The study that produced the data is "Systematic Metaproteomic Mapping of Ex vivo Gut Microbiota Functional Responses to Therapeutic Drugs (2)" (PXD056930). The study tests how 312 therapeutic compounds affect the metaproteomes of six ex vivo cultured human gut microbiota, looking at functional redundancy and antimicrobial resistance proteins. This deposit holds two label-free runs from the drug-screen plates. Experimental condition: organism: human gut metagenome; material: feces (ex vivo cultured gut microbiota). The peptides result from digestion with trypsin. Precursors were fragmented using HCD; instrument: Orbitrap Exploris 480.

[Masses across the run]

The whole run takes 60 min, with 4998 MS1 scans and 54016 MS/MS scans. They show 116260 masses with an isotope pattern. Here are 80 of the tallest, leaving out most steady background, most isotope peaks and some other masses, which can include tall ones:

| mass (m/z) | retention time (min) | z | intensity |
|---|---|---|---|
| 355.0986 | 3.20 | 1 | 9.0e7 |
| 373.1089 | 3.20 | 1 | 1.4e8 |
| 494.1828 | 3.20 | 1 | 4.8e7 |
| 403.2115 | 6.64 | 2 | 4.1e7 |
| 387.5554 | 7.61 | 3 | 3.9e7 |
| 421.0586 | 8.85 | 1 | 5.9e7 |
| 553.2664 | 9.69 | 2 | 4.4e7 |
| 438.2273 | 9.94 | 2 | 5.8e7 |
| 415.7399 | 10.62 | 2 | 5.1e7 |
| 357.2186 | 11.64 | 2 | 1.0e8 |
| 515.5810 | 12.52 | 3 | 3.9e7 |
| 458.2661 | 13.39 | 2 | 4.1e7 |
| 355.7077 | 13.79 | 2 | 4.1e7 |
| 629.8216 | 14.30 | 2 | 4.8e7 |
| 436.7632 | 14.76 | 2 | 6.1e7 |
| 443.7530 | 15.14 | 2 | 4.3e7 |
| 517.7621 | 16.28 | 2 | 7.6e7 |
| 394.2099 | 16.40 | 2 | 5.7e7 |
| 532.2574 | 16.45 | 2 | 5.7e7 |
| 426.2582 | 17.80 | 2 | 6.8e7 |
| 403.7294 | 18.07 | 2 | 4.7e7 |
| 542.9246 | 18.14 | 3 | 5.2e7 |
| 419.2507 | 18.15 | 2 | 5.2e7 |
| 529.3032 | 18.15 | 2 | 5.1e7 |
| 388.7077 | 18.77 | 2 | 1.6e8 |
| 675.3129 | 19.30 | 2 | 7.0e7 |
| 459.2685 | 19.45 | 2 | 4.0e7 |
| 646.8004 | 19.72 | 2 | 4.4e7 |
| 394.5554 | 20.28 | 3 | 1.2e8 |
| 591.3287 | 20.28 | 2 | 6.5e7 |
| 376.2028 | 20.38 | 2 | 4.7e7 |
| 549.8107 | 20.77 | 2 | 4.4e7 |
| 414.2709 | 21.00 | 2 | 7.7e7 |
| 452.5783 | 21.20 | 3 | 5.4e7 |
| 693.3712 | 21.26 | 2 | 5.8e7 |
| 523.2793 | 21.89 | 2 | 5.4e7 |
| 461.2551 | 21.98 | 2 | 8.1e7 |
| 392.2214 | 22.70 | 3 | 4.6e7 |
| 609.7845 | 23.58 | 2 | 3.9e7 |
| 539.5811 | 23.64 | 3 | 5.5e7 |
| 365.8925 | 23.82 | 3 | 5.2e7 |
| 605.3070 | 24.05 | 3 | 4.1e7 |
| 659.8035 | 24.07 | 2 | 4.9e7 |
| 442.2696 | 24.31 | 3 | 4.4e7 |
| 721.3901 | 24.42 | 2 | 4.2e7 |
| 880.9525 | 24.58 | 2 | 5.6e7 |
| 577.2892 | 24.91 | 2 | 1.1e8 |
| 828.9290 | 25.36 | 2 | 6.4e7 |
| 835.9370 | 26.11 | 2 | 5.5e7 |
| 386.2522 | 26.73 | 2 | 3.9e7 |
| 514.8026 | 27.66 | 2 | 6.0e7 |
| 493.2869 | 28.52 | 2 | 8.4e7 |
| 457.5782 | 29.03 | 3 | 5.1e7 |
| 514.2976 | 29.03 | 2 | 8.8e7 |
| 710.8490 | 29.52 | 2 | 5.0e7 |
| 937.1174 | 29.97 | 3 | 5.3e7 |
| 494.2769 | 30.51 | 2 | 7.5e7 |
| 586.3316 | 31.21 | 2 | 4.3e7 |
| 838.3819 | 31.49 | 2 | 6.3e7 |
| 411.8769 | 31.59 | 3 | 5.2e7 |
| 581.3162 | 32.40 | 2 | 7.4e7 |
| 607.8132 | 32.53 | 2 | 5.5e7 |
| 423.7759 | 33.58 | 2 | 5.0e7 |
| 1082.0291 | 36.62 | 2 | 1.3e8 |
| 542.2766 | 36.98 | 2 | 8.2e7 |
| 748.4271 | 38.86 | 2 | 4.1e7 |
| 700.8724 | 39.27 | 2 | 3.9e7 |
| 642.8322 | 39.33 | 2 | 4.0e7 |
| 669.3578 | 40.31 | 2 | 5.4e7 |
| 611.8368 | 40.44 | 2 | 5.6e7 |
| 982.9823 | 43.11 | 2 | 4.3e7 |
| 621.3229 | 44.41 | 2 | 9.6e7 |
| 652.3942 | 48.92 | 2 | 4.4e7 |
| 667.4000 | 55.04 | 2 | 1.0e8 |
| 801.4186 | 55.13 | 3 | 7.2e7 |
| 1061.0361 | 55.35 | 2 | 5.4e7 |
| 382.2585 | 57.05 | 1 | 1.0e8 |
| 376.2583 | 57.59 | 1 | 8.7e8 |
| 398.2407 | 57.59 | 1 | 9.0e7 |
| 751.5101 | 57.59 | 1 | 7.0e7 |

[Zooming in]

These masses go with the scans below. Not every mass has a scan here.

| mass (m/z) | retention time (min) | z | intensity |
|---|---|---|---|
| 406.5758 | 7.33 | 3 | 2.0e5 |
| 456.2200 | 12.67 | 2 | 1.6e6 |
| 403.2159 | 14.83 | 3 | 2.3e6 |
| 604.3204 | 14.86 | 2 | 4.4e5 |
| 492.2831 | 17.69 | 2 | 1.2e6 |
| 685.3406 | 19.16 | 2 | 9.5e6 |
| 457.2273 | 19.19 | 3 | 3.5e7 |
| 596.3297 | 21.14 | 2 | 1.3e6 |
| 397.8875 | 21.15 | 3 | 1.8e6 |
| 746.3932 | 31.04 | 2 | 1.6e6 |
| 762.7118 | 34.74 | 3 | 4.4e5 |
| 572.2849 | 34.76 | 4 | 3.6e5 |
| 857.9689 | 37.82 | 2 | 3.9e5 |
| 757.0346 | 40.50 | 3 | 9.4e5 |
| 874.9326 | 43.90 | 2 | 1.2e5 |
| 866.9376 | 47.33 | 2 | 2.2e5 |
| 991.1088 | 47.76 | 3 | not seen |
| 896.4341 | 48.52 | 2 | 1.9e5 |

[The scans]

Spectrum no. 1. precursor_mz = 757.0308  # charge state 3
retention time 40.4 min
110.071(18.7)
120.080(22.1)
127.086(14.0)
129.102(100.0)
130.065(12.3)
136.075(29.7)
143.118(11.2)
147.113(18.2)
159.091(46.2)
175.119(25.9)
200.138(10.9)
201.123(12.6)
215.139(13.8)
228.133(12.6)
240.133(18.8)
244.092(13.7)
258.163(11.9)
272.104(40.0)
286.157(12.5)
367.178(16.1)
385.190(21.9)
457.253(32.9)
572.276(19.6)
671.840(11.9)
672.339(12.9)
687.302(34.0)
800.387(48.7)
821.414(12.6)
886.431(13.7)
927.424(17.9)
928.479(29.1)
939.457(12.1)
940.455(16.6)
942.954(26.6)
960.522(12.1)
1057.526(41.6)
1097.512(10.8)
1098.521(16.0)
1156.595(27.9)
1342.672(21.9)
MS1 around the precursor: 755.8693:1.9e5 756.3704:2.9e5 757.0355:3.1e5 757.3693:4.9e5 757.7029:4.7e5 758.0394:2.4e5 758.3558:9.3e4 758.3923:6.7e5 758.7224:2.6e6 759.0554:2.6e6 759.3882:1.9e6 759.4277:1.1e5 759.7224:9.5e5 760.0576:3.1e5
Candidate sequences:
1) C(pyrocam)KINEEGIWVEKLDDNPAR (0.75)
Peak labels:
175.119,y1
457.253,y4
572.276,y5
687.302,y6
800.387,y7
928.479,y8
1057.526,y9
1156.595,y10
1342.672,y11
671.840,y11++
821.414,y14++
942.954,y16++
272.104,b2
385.190,b3
927.424,b8
367.178,b3-H2O
200.138,int(IN-CO)
228.133,int(IN)
244.092,int(NE)
286.157,int(WV)
159.091,imm. W
672.339,y11++ iso1

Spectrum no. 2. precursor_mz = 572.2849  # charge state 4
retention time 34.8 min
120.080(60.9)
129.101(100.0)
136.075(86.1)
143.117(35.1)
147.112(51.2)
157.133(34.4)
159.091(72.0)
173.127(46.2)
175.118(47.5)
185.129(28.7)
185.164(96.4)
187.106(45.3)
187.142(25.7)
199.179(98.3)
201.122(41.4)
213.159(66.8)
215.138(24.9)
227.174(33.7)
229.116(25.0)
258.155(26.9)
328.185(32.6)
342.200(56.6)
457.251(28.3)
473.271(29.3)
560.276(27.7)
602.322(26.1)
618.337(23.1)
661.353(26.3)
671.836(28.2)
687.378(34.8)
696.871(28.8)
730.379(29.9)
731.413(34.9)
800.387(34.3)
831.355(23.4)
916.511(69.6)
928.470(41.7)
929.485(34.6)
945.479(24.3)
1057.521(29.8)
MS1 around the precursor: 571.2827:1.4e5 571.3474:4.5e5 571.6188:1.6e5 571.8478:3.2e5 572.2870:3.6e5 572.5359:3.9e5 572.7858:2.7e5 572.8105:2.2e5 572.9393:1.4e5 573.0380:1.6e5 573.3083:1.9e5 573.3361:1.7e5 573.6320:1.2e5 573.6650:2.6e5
Candidate sequences:
1) C(cam)KINEEGIWVEKLDDNPAR (0.90)
Peak labels:
175.118,y1
457.251,y4
800.387,y7
928.470,y8
1057.521,y9
671.836,y11++
831.355,b7
159.091,imm. W

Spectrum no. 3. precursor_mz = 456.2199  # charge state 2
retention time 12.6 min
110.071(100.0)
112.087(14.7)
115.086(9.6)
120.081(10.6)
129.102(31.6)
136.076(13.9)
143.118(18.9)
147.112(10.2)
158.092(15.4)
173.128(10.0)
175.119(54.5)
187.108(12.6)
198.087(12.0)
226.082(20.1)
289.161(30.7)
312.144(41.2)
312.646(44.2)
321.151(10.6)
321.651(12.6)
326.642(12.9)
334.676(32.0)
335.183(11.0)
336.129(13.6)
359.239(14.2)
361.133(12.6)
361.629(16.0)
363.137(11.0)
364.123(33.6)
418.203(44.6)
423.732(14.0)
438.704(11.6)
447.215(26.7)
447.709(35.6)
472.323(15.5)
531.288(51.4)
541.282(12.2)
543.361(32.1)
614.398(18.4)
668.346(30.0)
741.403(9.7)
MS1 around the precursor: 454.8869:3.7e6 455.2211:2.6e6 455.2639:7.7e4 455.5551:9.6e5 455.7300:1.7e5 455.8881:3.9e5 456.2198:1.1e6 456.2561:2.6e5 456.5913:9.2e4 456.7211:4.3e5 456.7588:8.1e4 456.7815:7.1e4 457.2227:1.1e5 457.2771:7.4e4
Candidate sequences:
1) QDHIENR (0.99)
Peak labels:
175.119,y1
289.161,y2
418.203,y3
531.288,y4
668.346,y5
334.676,y5++
312.144,b5++
158.092,y1-NH3
226.082,b2-H2O
363.137,b3-H2O
364.123,b3-NH3
447.215,parent-H2O++
447.709,parent-NH3++
110.071,imm. H
112.087,imm. R-NH3

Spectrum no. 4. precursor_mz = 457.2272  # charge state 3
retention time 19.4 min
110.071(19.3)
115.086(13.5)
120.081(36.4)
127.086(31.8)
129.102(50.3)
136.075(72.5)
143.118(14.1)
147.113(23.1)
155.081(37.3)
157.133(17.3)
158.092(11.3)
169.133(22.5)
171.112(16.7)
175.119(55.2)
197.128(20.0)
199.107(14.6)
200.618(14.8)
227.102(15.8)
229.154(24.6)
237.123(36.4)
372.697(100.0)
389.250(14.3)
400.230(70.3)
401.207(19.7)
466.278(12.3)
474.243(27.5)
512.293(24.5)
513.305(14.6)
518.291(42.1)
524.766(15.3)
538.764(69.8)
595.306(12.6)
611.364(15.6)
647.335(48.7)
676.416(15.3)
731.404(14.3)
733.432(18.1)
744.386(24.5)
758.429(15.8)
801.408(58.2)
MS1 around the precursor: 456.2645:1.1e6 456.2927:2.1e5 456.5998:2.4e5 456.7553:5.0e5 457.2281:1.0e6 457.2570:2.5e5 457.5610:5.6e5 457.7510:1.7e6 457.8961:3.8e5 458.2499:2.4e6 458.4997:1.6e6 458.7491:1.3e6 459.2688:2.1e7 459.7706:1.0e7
Candidate sequences:
1) AC(cam)QNYGPLYKR (0.90)
Peak labels:
175.119,y1
466.278,y3
676.416,y5
733.432,y6
158.092,y1-NH3
136.075,imm. Y

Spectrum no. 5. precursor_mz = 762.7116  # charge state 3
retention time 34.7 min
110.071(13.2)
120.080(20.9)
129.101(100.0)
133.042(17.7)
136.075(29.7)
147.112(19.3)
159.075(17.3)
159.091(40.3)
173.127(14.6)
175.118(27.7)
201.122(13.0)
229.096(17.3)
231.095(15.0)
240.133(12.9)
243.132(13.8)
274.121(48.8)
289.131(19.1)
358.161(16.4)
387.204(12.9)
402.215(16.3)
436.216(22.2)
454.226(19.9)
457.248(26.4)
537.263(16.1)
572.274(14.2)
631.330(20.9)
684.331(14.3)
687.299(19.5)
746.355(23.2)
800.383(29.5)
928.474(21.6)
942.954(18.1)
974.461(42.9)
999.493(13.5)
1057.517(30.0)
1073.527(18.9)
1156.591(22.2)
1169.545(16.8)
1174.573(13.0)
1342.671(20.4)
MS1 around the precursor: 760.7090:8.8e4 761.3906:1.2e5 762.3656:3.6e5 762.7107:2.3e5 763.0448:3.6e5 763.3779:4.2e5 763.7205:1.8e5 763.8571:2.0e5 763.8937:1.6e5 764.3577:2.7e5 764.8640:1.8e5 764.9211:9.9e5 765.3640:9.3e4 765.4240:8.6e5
Same neutral mass as scan 2, at another charge and at about the same time. Shared peaks include that scan's y1, y4, y7, y8 and y9.
Candidate sequences:
1) C(cam)KINEEGIWVEKLDDNPAR (0.99)
Peak labels:
175.118,y1
457.248,y4
572.274,y5
687.299,y6
800.383,y7
928.474,y8
1057.517,y9
1156.591,y10
1342.671,y11
942.954,y16++
999.493,y17++
289.131,b2
402.215,b3
133.042,a1
159.091,imm. W

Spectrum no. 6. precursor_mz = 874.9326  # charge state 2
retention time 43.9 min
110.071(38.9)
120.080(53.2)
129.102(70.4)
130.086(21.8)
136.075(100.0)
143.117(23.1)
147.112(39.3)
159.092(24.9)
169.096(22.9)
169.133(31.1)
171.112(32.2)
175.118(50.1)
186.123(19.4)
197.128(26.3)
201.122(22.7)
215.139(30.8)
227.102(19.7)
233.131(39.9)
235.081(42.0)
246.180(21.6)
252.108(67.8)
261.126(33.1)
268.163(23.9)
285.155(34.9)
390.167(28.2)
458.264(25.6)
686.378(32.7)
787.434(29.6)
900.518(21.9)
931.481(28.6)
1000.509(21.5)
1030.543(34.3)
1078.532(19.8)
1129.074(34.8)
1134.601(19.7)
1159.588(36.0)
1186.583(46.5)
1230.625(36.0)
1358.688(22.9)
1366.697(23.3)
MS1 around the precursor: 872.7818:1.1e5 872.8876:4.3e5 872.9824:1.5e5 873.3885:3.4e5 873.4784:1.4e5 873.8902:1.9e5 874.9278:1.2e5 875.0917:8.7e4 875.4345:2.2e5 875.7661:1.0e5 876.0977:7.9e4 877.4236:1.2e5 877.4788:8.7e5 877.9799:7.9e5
Candidate sequences:
1) M(ox)LEQAEVEELLNTGR selected as M+1 (0.99)
Peak labels:
175.118,y1
931.481,y8
1030.543,y9
1159.588,y10
1230.625,y11
1358.688,y12
261.126,b2
390.167,b3
197.128,b2-CH4SO
233.131,a2

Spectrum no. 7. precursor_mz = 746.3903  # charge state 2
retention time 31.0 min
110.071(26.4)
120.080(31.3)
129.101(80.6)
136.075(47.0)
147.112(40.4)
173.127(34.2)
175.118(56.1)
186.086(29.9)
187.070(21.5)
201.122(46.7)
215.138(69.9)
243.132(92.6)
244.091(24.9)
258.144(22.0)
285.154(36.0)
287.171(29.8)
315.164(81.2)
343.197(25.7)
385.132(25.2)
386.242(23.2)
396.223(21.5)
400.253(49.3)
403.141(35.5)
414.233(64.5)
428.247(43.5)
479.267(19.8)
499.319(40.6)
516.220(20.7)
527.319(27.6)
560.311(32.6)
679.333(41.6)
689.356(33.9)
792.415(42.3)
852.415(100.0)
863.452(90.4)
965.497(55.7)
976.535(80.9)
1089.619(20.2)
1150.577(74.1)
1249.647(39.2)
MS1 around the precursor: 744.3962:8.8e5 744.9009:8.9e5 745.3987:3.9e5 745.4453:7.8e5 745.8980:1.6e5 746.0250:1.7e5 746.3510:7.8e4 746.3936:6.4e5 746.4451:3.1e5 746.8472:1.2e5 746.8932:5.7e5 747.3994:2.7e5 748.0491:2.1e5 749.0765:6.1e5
Candidate sequences:
1) IEVGQIYEGTVQR (0.99)
Peak labels:
175.118,y1
560.311,y5
689.356,y6
852.415,y7
965.497,y8
1150.577,y10
1249.647,y11
243.132,b2
215.138,a2
258.144,int(GTV)
285.154,int(VGQ)
136.075,imm. Y

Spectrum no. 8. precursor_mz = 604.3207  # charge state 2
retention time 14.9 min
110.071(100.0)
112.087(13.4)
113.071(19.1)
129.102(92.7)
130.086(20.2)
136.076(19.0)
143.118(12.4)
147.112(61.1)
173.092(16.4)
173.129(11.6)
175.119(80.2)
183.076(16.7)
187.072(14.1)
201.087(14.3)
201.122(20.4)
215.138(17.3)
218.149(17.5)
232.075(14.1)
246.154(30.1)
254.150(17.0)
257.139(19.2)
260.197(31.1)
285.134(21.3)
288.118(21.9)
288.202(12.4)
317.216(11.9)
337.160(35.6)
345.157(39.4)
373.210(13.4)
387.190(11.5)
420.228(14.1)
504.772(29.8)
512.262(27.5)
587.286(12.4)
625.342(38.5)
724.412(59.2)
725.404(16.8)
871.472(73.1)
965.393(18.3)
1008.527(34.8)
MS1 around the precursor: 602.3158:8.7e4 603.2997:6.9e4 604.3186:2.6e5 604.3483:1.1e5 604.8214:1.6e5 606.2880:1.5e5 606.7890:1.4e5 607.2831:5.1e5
Candidate sequences:
1) AQHFVIHEAR (0.99)
Peak labels:
175.119,y1
246.154,y2
512.262,y4
625.342,y5
724.412,y6
871.472,y7
1008.527,y8
504.772,y8++
337.160,b3
183.076,b2-NH3
173.092,int(EA-CO)
201.087,int(EA)
257.139,int(HF-CO)
285.134,int(HF)
110.071,imm. H
112.087,imm. R-NH3

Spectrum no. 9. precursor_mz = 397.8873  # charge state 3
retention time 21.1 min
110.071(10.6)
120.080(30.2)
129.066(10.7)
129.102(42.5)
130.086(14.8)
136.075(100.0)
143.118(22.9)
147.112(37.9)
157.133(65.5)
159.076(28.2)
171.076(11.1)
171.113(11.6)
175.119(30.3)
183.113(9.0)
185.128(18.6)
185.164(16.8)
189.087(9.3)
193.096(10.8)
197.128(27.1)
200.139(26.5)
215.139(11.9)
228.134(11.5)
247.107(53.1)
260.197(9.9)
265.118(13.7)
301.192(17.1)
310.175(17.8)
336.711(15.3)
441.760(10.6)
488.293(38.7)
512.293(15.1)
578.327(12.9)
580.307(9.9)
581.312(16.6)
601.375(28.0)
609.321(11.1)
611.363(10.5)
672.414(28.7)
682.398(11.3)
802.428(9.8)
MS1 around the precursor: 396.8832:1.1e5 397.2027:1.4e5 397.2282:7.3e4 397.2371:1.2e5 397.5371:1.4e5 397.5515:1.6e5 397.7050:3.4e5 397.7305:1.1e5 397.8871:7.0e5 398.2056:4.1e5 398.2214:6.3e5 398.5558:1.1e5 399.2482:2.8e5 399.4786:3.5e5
Candidate sequences:
1) EYNLALGQKR (0.90)
Peak labels:
175.119,y1
488.293,y4
601.375,y5
301.192,y5++
672.414,y6
336.711,y6++
441.760,y8-NH3++
265.118,a2
136.075,imm. Y

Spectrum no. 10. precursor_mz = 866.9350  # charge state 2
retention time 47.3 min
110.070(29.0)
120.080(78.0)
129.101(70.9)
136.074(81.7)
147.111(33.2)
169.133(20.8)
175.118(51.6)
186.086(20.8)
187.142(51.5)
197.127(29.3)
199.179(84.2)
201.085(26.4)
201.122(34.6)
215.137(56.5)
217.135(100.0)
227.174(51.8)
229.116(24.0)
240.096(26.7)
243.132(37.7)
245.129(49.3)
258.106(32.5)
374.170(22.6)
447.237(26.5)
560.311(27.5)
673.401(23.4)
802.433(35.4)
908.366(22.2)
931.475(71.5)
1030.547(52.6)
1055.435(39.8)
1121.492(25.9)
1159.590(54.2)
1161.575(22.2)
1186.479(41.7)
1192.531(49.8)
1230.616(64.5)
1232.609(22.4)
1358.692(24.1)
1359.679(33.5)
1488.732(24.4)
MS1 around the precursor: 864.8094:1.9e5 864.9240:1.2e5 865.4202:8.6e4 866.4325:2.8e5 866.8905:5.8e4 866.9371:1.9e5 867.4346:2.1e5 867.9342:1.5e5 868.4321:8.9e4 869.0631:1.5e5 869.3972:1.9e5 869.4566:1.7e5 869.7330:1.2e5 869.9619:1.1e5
Candidate sequences:
1) MLEQAEVEELLNTGR selected as M+1 (0.99)
Peak labels:
175.118,y1
447.237,y4
560.311,y5
673.401,y6
802.433,y7
931.475,y8
1030.547,y9
1159.590,y10
1230.616,y11
1358.692,y12
245.129,b2
374.170,b3
217.135,a2

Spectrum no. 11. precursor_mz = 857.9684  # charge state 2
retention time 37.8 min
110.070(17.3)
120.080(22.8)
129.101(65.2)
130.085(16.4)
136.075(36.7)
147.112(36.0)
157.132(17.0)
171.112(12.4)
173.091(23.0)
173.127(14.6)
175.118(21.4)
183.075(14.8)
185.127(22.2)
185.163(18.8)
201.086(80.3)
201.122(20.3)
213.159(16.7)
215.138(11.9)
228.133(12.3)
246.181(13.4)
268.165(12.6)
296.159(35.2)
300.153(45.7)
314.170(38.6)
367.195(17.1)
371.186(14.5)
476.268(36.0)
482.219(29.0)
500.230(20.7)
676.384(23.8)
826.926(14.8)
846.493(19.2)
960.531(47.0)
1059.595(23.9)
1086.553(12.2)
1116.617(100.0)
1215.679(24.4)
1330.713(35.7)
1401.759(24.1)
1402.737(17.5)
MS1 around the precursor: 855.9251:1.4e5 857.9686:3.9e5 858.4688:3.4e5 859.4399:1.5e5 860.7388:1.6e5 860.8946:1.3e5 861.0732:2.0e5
Candidate sequences:
1) EALADVGVNGLTVTEVK (0.99)
Peak labels:
147.112,y1
246.181,y2
476.268,y4
676.384,y6
846.493,y8
960.531,y9
1059.595,y10
1116.617,y11
1215.679,y12
1330.713,y13
1401.759,y14
201.086,b2
314.170,b3
500.230,b5
129.101,y1-H2O
130.085,y1-NH3
183.075,b2-H2O
296.159,b3-H2O
367.195,b4-H2O
482.219,b5-H2O
173.091,a2
157.132,int(AL-CO)
171.112,int(GL)
173.127,int(TV-CO)
185.127,int(AL)
201.122,int(TV)
215.138,int(LT)
300.153,int(LAD)

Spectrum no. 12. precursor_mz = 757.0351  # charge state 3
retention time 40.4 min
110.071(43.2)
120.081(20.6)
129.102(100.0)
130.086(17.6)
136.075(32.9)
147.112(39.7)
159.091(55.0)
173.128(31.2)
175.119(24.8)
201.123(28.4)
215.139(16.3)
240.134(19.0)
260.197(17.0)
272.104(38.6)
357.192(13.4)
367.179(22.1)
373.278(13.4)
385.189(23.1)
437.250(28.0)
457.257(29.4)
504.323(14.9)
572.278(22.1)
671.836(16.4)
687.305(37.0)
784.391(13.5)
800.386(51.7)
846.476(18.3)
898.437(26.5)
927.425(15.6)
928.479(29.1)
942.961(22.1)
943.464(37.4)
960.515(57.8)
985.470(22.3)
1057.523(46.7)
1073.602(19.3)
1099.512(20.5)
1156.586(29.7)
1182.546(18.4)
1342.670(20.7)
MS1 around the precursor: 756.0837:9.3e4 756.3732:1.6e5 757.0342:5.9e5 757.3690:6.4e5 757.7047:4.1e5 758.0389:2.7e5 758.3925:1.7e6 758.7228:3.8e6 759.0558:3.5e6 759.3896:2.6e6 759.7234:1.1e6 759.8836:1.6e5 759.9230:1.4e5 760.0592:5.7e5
Against scan 2, the neutral mass is about 17.03 Da lighter. Recurring here: that scan's y1, y4, y7, y8, y9 and y11++.
Candidate sequences:
1) C(pyrocam)KINEEGIWVEKLDDNPAR (0.75)
Peak labels:
175.119,y1
457.257,y4
572.278,y5
687.305,y6
800.386,y7
928.479,y8
1057.523,y9
1156.586,y10
1342.670,y11
671.836,y11++
942.961,y16++
272.104,b2
385.189,b3
927.425,b8
367.179,b3-H2O
357.192,a3
159.091,imm. W
943.464,y16++ iso1

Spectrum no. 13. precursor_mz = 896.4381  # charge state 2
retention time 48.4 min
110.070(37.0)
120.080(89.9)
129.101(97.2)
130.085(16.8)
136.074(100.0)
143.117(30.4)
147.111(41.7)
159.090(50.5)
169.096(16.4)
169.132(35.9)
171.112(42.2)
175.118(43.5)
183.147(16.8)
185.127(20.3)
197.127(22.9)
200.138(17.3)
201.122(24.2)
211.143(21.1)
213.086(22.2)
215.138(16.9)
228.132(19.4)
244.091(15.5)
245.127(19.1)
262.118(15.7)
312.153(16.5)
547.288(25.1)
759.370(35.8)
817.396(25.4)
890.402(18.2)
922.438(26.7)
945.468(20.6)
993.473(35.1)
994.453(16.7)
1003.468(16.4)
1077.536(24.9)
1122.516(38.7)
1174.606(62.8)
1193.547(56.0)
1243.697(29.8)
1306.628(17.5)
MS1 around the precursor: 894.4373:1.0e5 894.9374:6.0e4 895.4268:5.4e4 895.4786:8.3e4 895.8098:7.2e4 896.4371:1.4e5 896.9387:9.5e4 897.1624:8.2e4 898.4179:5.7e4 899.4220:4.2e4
Candidate sequences:
1) GIEDALAEAYPDWSVR (0.90)
Peak labels:
175.118,y1
547.288,y4
759.370,y6
922.438,y7
993.473,y8
1122.516,y9
1193.547,y10
1306.628,y11
171.112,b2
143.117,a2
136.074,imm. Y
159.090,imm. W

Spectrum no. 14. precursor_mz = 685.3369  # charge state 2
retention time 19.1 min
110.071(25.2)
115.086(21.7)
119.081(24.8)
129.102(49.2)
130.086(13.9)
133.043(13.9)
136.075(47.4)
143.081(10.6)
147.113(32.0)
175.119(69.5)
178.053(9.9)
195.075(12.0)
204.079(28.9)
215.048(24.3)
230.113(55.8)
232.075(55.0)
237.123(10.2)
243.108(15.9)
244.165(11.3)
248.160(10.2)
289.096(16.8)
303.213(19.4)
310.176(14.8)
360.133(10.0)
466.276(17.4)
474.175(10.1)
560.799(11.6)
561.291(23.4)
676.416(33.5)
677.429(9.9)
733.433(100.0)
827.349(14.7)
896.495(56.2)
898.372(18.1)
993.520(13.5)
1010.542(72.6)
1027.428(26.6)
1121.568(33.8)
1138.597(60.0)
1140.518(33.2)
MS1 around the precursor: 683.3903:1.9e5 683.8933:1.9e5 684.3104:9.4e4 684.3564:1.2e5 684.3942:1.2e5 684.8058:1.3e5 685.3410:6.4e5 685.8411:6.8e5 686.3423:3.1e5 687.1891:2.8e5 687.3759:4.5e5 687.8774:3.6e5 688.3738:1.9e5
The same neutral mass as scan 4, in a different charge state and at about the same time. Recurring here: scan 4's y1, y3, y5 and y6.
Candidate sequences:
1) AC(cam)QNYGPLYKR (0.99)
Peak labels:
175.119,y1
303.213,y2
466.276,y3
676.416,y5
733.433,y6
896.495,y7
1010.542,y8
1138.597,y9
232.075,b2
360.133,b3
474.175,b4
993.520,y8-NH3
1121.568,y9-NH3
561.291,y9-NH3++
204.079,a2
243.108,int(QN)
289.096,int(C(cam)Q)
133.043,imm. C(cam)
136.075,imm. Y

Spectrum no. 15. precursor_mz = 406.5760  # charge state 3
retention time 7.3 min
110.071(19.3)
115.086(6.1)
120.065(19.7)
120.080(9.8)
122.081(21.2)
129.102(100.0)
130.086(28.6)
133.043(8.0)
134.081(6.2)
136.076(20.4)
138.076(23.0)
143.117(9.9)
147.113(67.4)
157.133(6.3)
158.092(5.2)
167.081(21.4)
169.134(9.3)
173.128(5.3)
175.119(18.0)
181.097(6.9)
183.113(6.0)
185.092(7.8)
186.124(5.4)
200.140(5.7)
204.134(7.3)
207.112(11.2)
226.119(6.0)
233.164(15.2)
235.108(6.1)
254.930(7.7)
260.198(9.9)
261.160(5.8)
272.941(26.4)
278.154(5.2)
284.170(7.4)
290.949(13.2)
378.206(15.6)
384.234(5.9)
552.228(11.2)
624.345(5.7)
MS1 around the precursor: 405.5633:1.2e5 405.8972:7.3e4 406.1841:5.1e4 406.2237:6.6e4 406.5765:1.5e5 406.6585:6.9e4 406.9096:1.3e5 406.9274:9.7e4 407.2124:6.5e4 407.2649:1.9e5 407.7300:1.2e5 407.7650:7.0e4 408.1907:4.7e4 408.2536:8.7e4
Candidate sequences: no confident match

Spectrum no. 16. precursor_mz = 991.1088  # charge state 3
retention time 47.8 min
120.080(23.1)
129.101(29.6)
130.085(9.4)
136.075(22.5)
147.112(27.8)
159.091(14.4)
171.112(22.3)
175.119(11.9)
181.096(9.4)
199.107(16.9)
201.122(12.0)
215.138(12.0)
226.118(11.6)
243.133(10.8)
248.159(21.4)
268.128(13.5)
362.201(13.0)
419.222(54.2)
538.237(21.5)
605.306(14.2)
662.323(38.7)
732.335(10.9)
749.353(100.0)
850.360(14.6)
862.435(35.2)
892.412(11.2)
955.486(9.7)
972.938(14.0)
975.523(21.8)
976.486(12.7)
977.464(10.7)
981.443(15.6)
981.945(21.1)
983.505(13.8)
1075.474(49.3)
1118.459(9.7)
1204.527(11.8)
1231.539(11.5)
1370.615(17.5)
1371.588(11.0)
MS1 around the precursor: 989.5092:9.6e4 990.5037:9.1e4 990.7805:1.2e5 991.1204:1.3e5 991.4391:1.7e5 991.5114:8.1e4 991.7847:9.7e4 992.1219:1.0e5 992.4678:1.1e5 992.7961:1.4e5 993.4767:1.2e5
Candidate sequences:
1) TSSSILC(cam)FTHDEVAAFEPQAC(cam)INC(cam)GR selected as M+1 (0.60)
Peak labels:
175.119,y1
850.360,y7
1075.474,y9
538.237,y9++
1204.527,y10
749.353,b7
1231.539,b11-H2O
120.080,imm. F

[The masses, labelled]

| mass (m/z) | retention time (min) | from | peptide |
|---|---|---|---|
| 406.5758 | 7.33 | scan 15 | not assigned |
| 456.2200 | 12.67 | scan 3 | QDHIENR |
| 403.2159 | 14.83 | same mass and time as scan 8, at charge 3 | AQHFVIHEAR |
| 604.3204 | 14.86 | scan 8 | AQHFVIHEAR |
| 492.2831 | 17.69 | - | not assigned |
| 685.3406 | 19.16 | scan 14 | AC(cam)QNYGPLYKR |
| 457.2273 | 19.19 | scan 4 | AC(cam)QNYGPLYKR |
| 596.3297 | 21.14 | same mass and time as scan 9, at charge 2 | EYNLALGQKR |
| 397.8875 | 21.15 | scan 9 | EYNLALGQKR |
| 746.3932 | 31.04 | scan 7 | IEVGQIYEGTVQR |
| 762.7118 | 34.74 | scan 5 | C(cam)KINEEGIWVEKLDDNPAR |
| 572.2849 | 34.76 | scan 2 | C(cam)KINEEGIWVEKLDDNPAR |
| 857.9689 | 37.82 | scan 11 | EALADVGVNGLTVTEVK |
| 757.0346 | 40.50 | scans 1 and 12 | C(pyrocam)KINEEGIWVEKLDDNPAR (uncertain) |
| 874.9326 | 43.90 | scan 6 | M(ox)LEQAEVEELLNTGR selected as M+1 |
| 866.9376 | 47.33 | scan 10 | MLEQAEVEELLNTGR selected as M+1 |
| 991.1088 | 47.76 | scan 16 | TSSSILC(cam)FTHDEVAAFEPQAC(cam)INC(cam)GR selected as M+1 (uncertain) |
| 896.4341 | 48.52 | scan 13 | GIEDALAEAYPDWSVR |